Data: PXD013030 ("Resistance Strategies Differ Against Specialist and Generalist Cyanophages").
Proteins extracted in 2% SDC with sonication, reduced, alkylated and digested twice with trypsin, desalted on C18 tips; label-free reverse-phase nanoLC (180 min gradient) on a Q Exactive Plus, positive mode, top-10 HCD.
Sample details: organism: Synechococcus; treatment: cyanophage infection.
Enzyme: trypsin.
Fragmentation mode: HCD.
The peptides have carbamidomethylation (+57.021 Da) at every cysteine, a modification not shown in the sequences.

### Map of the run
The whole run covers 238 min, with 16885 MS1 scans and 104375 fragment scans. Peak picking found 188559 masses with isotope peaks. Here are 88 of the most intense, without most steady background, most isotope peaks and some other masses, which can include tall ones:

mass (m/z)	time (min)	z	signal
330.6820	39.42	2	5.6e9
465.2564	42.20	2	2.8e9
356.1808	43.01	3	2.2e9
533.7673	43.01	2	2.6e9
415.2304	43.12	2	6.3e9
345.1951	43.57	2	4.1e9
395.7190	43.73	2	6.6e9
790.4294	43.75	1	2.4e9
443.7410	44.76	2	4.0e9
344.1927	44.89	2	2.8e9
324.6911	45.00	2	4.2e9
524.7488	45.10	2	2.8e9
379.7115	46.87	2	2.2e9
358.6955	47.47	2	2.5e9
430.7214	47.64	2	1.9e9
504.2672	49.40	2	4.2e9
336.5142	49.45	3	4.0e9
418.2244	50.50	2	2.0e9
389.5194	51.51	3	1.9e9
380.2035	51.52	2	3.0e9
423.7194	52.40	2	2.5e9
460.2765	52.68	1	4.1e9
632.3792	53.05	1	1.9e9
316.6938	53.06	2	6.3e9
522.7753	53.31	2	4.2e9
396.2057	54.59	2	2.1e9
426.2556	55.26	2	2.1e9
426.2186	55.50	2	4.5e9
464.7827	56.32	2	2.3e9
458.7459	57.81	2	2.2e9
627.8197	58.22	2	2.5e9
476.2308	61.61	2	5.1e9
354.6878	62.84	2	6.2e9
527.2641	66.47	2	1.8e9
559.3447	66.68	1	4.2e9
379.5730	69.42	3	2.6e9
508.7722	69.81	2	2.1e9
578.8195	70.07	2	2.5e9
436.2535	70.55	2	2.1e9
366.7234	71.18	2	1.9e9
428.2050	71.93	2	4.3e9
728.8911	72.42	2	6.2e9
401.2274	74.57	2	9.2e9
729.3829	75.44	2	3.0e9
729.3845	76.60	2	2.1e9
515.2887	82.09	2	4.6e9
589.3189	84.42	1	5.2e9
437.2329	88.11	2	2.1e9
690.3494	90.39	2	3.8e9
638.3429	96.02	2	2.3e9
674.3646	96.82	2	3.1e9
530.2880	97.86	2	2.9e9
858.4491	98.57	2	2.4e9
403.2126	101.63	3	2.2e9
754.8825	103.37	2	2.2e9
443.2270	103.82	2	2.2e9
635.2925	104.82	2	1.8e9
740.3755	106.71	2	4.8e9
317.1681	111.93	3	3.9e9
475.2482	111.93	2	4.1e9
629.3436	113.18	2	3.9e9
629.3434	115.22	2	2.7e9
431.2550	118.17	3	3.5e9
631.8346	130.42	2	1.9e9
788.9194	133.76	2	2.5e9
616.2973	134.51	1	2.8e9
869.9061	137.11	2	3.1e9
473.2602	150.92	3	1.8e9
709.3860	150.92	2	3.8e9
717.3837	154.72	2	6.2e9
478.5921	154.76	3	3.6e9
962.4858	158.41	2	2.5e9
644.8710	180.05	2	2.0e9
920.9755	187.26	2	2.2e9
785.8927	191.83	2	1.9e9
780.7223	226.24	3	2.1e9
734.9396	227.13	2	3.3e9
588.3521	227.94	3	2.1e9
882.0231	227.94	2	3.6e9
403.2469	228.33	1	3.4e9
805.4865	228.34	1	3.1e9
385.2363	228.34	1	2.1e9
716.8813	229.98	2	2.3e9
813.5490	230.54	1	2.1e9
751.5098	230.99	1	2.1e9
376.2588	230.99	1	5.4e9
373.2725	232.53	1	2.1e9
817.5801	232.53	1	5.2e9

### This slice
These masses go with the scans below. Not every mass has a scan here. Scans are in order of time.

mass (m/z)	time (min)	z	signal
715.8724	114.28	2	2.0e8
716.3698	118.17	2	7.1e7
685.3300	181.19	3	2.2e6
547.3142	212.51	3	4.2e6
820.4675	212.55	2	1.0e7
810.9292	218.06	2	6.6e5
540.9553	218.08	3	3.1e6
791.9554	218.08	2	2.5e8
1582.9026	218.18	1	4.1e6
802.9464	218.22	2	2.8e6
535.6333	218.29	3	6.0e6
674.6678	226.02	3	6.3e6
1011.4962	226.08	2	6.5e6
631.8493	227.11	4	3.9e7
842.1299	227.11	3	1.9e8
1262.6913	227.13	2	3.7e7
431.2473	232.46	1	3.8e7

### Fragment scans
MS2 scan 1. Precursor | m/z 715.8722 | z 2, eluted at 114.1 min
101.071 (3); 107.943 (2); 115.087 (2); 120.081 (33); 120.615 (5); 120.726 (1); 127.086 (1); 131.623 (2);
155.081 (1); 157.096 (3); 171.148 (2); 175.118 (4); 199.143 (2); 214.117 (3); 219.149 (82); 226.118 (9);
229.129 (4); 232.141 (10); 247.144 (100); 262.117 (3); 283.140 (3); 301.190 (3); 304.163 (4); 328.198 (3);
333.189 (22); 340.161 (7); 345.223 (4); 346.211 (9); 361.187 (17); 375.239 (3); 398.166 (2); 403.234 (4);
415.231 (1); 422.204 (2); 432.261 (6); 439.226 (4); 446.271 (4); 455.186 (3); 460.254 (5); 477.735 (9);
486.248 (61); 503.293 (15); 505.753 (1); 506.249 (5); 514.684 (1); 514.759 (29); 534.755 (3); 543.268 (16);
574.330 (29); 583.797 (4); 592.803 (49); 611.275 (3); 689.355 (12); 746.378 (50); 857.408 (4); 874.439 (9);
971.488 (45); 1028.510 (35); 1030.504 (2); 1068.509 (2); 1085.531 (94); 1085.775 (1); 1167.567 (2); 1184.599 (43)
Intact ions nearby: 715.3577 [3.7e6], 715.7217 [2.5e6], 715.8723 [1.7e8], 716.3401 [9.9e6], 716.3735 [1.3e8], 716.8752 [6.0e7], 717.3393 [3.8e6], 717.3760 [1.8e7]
Plausible peptides:
- FVVGGPQGDAGLTGR	99%
Identified fragments: y(1)+ = 175.118 | y(2)+ = 232.141 | y(3)+ = 333.189 | y(4)+ = 446.271 | y(5)+ = 503.293 | y(6)+ = 574.330 | y(7)+ = 689.355 | y(8)+ = 746.378 | y(9)+ = 874.439 | y(10)+ = 971.488 | y(10)++ = 486.248 | y(11)+ = 1028.510 | y(11)++ = 514.759 | y(12)+ = 1085.531 | y(12)++ = 543.268 | y(13)+ = 1184.599 | y(13)++ = 592.803 | b(2)+ = 247.144 | b(3)+ = 346.211 | b(4)+ = 403.234 | b(5)+ = 460.254 | b(9)+ = 857.408 | y(10)-NH3++ = 477.735 | y(11)-H2O++ = 505.753 | y(11)-NH3++ = 506.249 | y(12)-NH3+ = 1068.509 | y(12)-NH3++ = 534.755 | y(13)-NH3+ = 1167.567 | y(13)-H2O++ = 583.797 | b(3)-H2O+ = 328.198 | a(2)+ = 219.149 | a(4)+ = 375.239 | a(5)+ = 432.261 | int. GP-CO = 127.086 | int. GP = 155.081 | int. VG = 157.096 | int. VV-CO = 171.148 | int. VV = 199.143 | int. VGG = 214.117 | int. PQ = 226.118 | int. GPQ = 283.140 | int. GGPQ = 340.161 | int. PQGD = 398.166 | immonium Q = 101.071 | immonium F = 120.081

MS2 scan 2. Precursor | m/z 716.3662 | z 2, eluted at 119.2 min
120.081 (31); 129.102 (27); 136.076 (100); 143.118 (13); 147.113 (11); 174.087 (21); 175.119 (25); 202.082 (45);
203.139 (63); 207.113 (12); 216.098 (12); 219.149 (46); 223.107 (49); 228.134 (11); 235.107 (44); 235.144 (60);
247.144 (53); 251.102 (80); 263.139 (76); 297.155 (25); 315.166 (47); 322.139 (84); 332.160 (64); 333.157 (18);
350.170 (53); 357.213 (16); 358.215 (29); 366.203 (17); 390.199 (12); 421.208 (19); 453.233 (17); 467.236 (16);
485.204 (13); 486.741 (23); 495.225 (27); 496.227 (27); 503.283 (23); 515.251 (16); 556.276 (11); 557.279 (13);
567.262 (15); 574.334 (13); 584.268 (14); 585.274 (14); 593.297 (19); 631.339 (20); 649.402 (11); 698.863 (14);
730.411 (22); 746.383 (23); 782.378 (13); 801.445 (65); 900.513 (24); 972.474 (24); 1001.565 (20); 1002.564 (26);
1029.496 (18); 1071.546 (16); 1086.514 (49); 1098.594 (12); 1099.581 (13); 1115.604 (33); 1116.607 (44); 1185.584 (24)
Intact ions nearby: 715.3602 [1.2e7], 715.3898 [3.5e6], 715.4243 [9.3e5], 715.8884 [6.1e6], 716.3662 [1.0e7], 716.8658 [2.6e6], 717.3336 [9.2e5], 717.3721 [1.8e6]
Against scan 1, this peptide measures about 0.99 Da heavier. Shared peaks include that scan's b(2)+, y(1)+, y(6)+ and y(8)+. Moved by the same mass, divided by the ion's charge: that scan's y(10)+ to 972.474, y(10)++ to 486.741, y(11)+ to 1029.496, y(11)++ to 515.251, y(12)+ to 1086.514.
Plausible peptides:
- FVVGGPQ(deam)GDAGLTGR	95%
Identified fragments: y(1)+ = 175.119 | y(6)+ = 574.334 | y(8)+ = 746.383 | y(10)+ = 972.474 | y(10)++ = 486.741 | y(11)+ = 1029.496 | y(11)++ = 515.251 | y(12)+ = 1086.514 | y(13)+ = 1185.584 | y(13)++ = 593.297 | b(2)+ = 247.144 | a(2)+ = 219.149 | immonium F = 120.081

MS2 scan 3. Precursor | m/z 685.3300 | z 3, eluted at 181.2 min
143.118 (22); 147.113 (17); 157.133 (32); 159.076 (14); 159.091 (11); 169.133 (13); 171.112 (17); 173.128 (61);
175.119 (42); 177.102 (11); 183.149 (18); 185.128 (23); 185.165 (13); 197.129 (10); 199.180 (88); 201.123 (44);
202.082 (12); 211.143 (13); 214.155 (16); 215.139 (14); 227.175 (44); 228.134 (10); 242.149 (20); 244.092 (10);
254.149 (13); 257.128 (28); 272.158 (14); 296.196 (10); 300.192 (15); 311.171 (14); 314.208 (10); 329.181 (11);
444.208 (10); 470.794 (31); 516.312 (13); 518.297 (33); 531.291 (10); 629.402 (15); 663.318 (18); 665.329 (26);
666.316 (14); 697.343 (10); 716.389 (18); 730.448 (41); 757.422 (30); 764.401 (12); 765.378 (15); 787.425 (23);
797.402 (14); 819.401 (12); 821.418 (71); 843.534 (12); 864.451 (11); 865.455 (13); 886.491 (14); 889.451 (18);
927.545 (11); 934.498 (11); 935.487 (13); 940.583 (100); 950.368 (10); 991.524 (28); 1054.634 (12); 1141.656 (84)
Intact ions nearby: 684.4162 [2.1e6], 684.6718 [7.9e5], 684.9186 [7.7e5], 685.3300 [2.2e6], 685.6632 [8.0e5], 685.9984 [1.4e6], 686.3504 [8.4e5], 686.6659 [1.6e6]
Plausible peptides:
- TVADEAM(ox)TDLGIGVM(ox)TLER	99%
Identified fragments: y(1)+ = 175.119 | y(4)+ = 518.297 | y(5)+ = 665.329 | y(6)+ = 764.401 | y(7)+ = 821.418 | y(8)+ = 934.498 | y(9)+ = 991.524 | b(2)+ = 201.123 | b(3)+ = 272.158 | b(9)+ = 950.368 | y(7)-CH4SO+ = 757.422 | b(3)-H2O+ = 254.149 | a(2)+ = 173.128 | int. GIG = 228.134

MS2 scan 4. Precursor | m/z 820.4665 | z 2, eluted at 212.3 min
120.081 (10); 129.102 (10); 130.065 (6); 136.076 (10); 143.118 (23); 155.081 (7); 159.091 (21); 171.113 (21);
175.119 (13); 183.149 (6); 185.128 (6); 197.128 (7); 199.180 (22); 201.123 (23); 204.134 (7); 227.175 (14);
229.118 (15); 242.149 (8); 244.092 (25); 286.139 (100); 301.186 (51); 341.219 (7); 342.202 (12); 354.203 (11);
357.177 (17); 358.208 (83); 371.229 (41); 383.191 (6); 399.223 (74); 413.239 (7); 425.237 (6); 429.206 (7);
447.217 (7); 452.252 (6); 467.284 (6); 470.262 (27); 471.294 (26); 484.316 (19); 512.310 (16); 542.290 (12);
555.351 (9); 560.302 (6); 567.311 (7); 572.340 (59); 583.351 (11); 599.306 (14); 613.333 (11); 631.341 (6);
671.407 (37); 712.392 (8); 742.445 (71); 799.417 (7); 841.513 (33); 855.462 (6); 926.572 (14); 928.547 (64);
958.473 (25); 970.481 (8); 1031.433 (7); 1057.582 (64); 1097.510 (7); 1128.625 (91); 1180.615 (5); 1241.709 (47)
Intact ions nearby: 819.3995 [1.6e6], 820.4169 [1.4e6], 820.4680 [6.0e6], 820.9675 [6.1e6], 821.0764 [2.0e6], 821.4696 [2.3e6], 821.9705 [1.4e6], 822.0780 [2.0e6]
Plausible peptides: none found

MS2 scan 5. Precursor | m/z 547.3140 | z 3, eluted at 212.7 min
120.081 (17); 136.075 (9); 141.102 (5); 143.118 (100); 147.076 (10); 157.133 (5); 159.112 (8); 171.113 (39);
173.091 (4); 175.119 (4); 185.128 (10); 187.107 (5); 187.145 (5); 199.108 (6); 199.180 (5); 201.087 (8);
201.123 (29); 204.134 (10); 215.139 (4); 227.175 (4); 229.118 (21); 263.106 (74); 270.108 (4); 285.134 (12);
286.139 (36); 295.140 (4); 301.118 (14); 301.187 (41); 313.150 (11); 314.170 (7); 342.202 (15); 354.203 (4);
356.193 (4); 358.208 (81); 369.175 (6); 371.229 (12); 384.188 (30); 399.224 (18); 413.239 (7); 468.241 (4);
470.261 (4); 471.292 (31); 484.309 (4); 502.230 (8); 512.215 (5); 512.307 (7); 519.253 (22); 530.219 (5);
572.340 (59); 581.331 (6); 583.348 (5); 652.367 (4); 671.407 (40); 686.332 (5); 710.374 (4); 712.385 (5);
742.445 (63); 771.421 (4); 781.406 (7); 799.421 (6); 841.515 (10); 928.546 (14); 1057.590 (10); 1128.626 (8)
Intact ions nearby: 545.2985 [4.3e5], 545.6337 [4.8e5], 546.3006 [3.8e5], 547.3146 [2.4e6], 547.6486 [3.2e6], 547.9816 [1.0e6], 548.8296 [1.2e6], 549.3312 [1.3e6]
Plausible peptides: none found

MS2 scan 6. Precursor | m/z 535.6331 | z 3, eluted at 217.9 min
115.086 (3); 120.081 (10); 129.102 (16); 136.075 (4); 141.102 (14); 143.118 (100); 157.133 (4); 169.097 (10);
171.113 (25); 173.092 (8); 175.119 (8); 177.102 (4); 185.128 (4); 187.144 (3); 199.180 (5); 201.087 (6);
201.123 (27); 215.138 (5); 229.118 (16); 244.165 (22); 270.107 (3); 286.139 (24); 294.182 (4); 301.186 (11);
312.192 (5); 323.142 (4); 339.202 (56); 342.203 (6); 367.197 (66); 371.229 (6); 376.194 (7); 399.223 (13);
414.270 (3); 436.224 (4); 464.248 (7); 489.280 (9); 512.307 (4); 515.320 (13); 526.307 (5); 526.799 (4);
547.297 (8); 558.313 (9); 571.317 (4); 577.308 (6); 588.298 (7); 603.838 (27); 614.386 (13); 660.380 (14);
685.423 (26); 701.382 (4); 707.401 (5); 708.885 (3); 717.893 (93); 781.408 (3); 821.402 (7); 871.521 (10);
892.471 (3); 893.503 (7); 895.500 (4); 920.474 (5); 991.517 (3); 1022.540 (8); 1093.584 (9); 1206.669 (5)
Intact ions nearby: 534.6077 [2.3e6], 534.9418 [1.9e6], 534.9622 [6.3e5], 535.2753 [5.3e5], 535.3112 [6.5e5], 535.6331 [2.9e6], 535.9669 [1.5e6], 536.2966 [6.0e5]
Plausible peptides:
- GIDILAESVAVTLGPK + a sodium ion in place of a proton (+21.982 Da) (site open)	90%
Identified fragments: y(2)+ = 244.165 | y(3)+ = 301.186 | y(4)+ = 414.270 | y(5)+ = 515.320 | y(6)+ = 614.386 | y(7)+ = 685.423 | y(9)+ = 871.521 | y(10)+ = 1022.540 | y(11)+ = 1093.584 | y(11)++ = 547.297 | y(12)+ = 1206.669 | y(12)++ = 603.838 | y(13)++ = 660.380 | y(14)++ = 717.893 | b(2)+ = 171.113 | b(3)+ = 286.139 | b(4)+ = 399.223 | b(5)+ = 512.307 | b(8)+ = 821.402 | b(9)+ = 920.474 | y(1)-H2O+ = 129.102 | y(14)-H2O++ = 708.885 | a(2)+ = 143.118 | a(4)+ = 371.229 | a(9)+ = 892.471 | int. LA-CO = 157.133 | int. LA = 185.128 | int. TL-CO = 187.144 | int. VT = 201.123 | int. TL = 215.138 | int. ID = 229.118 | int. IDI = 342.203

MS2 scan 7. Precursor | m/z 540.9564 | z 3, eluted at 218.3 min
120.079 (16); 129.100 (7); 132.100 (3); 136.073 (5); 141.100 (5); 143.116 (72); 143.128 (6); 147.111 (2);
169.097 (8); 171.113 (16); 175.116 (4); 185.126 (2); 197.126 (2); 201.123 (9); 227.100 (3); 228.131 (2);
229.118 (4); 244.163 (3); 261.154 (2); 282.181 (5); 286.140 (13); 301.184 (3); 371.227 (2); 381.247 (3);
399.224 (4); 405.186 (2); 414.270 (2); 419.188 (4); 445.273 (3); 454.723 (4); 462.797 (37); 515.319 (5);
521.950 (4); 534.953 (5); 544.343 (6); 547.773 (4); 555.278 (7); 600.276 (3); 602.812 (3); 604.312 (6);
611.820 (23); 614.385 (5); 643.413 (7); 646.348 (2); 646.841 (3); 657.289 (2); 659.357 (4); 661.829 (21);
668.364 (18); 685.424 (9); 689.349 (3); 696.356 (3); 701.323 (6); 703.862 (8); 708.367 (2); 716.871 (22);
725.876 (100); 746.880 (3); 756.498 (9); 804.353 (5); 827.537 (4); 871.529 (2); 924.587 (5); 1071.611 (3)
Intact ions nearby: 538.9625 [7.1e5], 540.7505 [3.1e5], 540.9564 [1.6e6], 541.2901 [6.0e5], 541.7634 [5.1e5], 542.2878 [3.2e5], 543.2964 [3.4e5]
Relative to scan 6, this peptide measures about 15.97 Da heavier. The peaks in common include that scan's b(4)+, y(2)+, y(3)+, y(4)+, y(5)+, y(6)+, y(7)+ and y(9)+. Moved by the same mass, divided by the ion's charge: that scan's y(11)++ to 555.278, y(12)++ to 611.820, y(13)++ to 668.364, y(14)++ to 725.876.
Plausible peptides:
- GIDILAESVAVTLGPK with a calcium ion in place of two protons (+37.947 Da); the site is not settled	90%
Identified fragments: y(1)+ = 147.111 | y(2)+ = 244.163 | y(3)+ = 301.184 | y(4)+ = 414.270 | y(5)+ = 515.319 | y(6)+ = 614.385 | y(7)+ = 685.424 | y(9)+ = 871.529 | y(11)++ = 555.278 | y(12)++ = 611.820 | y(13)++ = 668.364 | y(14)++ = 725.876 | y(15)+++ = 521.950 | b(2)+ = 171.113 | b(3)+ = 286.140 | b(4)+ = 399.224 | y(12)-H2O++ = 602.812 | y(13)-H2O++ = 659.357 | y(14)-H2O++ = 716.871 | a(2)+ = 143.116 | a(4)+ = 371.227 | precursor-H2O+++ = 534.953 | int. LA = 185.126 | int. VT = 201.123 | int. ID = 229.118

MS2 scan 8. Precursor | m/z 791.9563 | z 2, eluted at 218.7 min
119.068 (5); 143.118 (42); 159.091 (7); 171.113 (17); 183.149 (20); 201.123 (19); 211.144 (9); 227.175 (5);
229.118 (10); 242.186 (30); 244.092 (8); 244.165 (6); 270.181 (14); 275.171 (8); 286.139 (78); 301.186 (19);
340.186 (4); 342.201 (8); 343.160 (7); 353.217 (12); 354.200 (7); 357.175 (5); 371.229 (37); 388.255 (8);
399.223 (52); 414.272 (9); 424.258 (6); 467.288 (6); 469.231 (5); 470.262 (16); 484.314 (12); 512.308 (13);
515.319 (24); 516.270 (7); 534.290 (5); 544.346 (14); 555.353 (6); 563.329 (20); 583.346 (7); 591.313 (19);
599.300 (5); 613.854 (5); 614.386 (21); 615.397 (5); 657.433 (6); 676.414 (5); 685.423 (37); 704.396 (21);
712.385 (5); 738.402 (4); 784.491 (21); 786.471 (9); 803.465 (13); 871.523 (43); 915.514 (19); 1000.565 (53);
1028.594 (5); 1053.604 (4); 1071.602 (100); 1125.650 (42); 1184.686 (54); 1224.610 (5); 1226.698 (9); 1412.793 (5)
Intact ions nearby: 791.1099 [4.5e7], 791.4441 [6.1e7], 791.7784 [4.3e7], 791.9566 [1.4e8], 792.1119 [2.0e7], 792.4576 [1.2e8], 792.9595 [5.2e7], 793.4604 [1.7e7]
Against scan 6, the neutral mass is about 21.98 Da lighter. The peaks in common include scan 6's b(5)+, y(2)+, y(3)+, y(4)+, y(5)+, y(6)+, y(7)+ and y(9)+. Shifted by that mass: that scan's y(10)+ to 1000.565, y(11)+ to 1071.602, y(12)+ to 1184.686.
Plausible peptides:
- GIDILAESVAVTLGPK	99%
Identified fragments: y(2)+ = 244.165 | y(3)+ = 301.186 | y(4)+ = 414.272 | y(5)+ = 515.319 | y(6)+ = 614.386 | y(7)+ = 685.423 | y(8)+ = 784.491 | y(9)+ = 871.523 | y(10)+ = 1000.565 | y(11)+ = 1071.602 | y(12)+ = 1184.686 | y(14)+ = 1412.793 | b(2)+ = 171.113 | b(3)+ = 286.139 | b(4)+ = 399.223 | b(5)+ = 512.308 | b(6)+ = 583.346 | b(7)+ = 712.385 | a(2)+ = 143.118 | a(4)+ = 371.229 | a(5)+ = 484.314 | a(6)+ = 555.353 | int. VT = 201.123 | int. IL = 227.175 | int. ID = 229.118 | int. VAV = 270.181 | int. IDI = 342.201

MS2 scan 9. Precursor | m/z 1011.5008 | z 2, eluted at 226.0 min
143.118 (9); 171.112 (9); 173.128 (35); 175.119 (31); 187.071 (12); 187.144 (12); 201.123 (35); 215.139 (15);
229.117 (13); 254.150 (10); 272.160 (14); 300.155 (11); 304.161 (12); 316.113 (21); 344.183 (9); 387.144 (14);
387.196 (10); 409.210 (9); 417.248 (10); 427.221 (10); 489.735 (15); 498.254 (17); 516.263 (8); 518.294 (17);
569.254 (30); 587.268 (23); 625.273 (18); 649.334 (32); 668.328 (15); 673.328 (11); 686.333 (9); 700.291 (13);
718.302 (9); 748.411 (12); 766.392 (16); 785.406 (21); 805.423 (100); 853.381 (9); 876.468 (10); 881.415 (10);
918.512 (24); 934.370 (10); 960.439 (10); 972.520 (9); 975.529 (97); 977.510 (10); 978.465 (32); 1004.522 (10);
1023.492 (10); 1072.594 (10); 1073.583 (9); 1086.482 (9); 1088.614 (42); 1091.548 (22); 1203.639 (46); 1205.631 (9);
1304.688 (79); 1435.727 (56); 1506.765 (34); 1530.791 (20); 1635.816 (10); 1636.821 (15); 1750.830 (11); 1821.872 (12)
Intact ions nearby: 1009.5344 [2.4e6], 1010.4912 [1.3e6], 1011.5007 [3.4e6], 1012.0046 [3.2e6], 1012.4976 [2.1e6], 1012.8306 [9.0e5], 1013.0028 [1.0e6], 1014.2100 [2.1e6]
Against scan 3, this peptide measures about 31.98 Da lighter. Recurring here: that scan's b(2)+, b(3)+, y(1)+ and y(4)+.
Plausible peptides:
- TVADEAMTDLGIGVMTLER	99%
Identified fragments: y(1)+ = 175.119 | y(2)+ = 304.161 | y(3)+ = 417.248 | y(4)+ = 518.294 | y(5)+ = 649.334 | y(7)+ = 805.423 | y(8)+ = 918.512 | y(9)+ = 975.529 | y(10)+ = 1088.614 | y(11)+ = 1203.639 | y(12)+ = 1304.688 | y(13)+ = 1435.727 | y(14)+ = 1506.765 | y(15)+ = 1635.816 | y(16)+ = 1750.830 | y(17)+ = 1821.872 | b(2)+ = 201.123 | b(3)+ = 272.160 | b(6)+ = 587.268 | b(7)+ = 718.302 | b(3)-H2O+ = 254.150 | b(6)-H2O+ = 569.254 | b(7)-H2O+ = 700.291 | b(11)-H2O+ = 1086.482 | a(2)+ = 173.128 | int. VA-CO = 143.118 | int. VA = 171.112 | int. AD = 187.071 | int. TL-CO = 187.144 | int. TL = 215.139 | int. DL = 229.117 | int. ADE = 316.113 | int. TLE = 344.183 | y(15)+ isotope = 1636.821

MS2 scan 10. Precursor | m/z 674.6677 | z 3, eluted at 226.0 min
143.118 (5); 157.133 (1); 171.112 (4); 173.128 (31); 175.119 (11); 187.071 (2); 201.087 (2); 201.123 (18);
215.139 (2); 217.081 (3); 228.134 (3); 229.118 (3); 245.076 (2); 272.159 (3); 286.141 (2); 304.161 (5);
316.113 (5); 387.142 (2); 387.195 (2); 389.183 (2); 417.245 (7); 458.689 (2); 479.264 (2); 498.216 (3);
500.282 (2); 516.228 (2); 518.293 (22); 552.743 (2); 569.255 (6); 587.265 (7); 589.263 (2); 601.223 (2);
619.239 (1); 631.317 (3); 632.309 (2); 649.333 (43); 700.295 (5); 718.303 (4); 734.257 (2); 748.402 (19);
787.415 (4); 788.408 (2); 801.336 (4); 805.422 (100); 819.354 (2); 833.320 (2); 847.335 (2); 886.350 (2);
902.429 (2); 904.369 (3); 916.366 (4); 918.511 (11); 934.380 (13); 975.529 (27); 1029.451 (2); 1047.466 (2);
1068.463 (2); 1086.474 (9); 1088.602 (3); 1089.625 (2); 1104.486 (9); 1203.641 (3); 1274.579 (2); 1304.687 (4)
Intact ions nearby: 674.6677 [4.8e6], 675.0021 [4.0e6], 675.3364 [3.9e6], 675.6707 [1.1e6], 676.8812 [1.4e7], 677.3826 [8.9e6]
The same neutral mass as scan 9, in a different charge state and at about the same time. The peaks in common include scan 9's y(4)+, y(5)+, y(7)+, y(8)+, y(9)+, y(10)+, y(11)+ and y(12)+.
Plausible peptides:
- TVADEAMTDLGIGVMTLER	99%
Identified fragments: y(1)+ = 175.119 | y(2)+ = 304.161 | y(3)+ = 417.245 | y(4)+ = 518.293 | y(5)+ = 649.333 | y(6)+ = 748.402 | y(7)+ = 805.422 | y(8)+ = 918.511 | y(9)+ = 975.529 | y(10)+ = 1088.602 | y(11)+ = 1203.641 | y(12)+ = 1304.687 | b(2)+ = 201.123 | b(3)+ = 272.159 | b(5)+ = 516.228 | b(6)+ = 587.265 | b(7)+ = 718.303 | b(8)+ = 819.354 | b(9)+ = 934.380 | b(10)+ = 1047.466 | b(11)+ = 1104.486 | y(4)-H2O+ = 500.282 | y(5)-H2O+ = 631.317 | y(5)-NH3+ = 632.309 | y(7)-H2O+ = 787.415 | y(9)-H2O++ = 479.264 | y(17)-H2O++ = 902.429 | b(5)-H2O+ = 498.216 | b(6)-H2O+ = 569.255 | b(7)-H2O+ = 700.295 | b(8)-H2O+ = 801.336 | b(9)-H2O+ = 916.366 | b(10)-H2O+ = 1029.451 | b(11)-H2O+ = 1086.474 | a(2)+ = 173.128 | int. VA-CO = 143.118 | int. VA = 171.112 | int. AD = 187.071 | int. EA = 201.087 | int. TL = 215.139 | int. TD = 217.081 | int. GIG = 228.134 | int. DL = 229.118 | int. DE = 245.076 | int. VAD = 286.141 | int. ADE = 316.113 | int. GVMT = 389.183

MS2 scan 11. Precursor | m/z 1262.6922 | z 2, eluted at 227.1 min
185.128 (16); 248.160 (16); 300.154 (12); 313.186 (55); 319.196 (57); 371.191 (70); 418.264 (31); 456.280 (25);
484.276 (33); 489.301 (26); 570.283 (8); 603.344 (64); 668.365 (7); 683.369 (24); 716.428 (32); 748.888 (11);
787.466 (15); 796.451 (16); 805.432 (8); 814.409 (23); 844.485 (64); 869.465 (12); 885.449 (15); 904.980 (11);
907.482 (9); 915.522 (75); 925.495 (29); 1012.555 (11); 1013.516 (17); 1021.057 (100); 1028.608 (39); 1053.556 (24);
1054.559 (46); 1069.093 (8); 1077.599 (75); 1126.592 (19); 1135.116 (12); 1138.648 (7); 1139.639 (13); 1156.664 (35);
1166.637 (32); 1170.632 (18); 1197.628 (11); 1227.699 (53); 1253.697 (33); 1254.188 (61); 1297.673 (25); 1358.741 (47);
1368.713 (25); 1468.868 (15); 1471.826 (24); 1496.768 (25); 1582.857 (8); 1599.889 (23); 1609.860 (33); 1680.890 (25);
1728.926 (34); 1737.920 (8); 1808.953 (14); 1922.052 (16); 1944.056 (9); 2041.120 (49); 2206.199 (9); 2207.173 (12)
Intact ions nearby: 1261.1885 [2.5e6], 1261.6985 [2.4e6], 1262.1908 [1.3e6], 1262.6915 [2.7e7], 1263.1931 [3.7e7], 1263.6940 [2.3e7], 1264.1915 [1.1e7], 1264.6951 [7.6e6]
Plausible peptides:
- AIADLPSKEQLMAQIAGAINAVATK	99%
Identified fragments: y(2)+ = 248.160 | y(3)+ = 319.196 | y(4)+ = 418.264 | y(5)+ = 489.301 | y(6)+ = 603.344 | y(7)+ = 716.428 | y(8)+ = 787.466 | y(9)+ = 844.485 | y(10)+ = 915.522 | y(11)+ = 1028.608 | y(12)+ = 1156.664 | y(13)+ = 1227.699 | y(14)+ = 1358.741 | y(15)+ = 1471.826 | y(16)+ = 1599.889 | y(17)+ = 1728.926 | y(19)+ = 1944.056 | y(20)+ = 2041.120 | y(20)++ = 1021.057 | y(21)++ = 1077.599 | y(22)++ = 1135.116 | y(23)++ = 1170.632 | b(2)+ = 185.128 | b(4)+ = 371.191 | b(5)+ = 484.276 | b(7)+ = 668.365 | b(8)+ = 796.451 | b(9)+ = 925.495 | b(10)+ = 1053.556 | b(11)+ = 1166.637 | b(12)+ = 1297.673 | b(13)+ = 1368.713 | b(14)+ = 1496.768 | b(14)++ = 748.888 | b(15)+ = 1609.860 | b(15)++ = 805.432 | b(16)+ = 1680.890 | b(17)+ = 1737.920 | b(17)++ = 869.465 | b(18)+ = 1808.953 | b(18)++ = 904.980 | b(19)+ = 1922.052 | b(22)+ = 2206.199 | y(12)-H2O+ = 1138.648 | y(12)-NH3+ = 1139.639 | y(16)-NH3+ = 1582.857 | y(21)-NH3++ = 1069.093 | y(22)-NH3++ = 1126.592 | b(9)-H2O+ = 907.482 | a(5)+ = 456.280 | precursor-H2O++ = 1253.697 | precursor-NH3++ = 1254.188 | int. IAD = 300.154 | int. PSK = 313.186 | int. PSKEQ = 570.283 | int. PSKEQL = 683.369

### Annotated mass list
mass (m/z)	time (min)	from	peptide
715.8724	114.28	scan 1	FVVGGPQGDAGLTGR
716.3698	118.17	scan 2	FVVGGPQ(deam)GDAGLTGR
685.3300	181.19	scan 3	TVADEAM(ox)TDLGIGVM(ox)TLER
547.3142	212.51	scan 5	not assigned
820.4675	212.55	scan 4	not assigned
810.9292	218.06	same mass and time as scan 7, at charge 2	GIDILAESVAVTLGPK and a calcium ion in place of two protons (+37.947 Da), position not fixed by the fragments
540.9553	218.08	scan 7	GIDILAESVAVTLGPK + a calcium ion in place of two protons (+37.947 Da) (site open)
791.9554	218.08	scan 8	GIDILAESVAVTLGPK
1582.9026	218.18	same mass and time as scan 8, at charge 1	GIDILAESVAVTLGPK
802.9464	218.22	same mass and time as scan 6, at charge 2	GIDILAESVAVTLGPK with a sodium ion in place of a proton (+21.982 Da) (unlocalised)
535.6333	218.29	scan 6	GIDILAESVAVTLGPK with a sodium ion in place of a proton (+21.982 Da) (unlocalised)
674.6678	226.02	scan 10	TVADEAMTDLGIGVMTLER
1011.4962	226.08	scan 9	TVADEAMTDLGIGVMTLER
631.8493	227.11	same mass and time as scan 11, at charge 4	AIADLPSKEQLMAQIAGAINAVATK
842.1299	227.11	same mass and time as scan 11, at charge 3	AIADLPSKEQLMAQIAGAINAVATK
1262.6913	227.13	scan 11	AIADLPSKEQLMAQIAGAINAVATK
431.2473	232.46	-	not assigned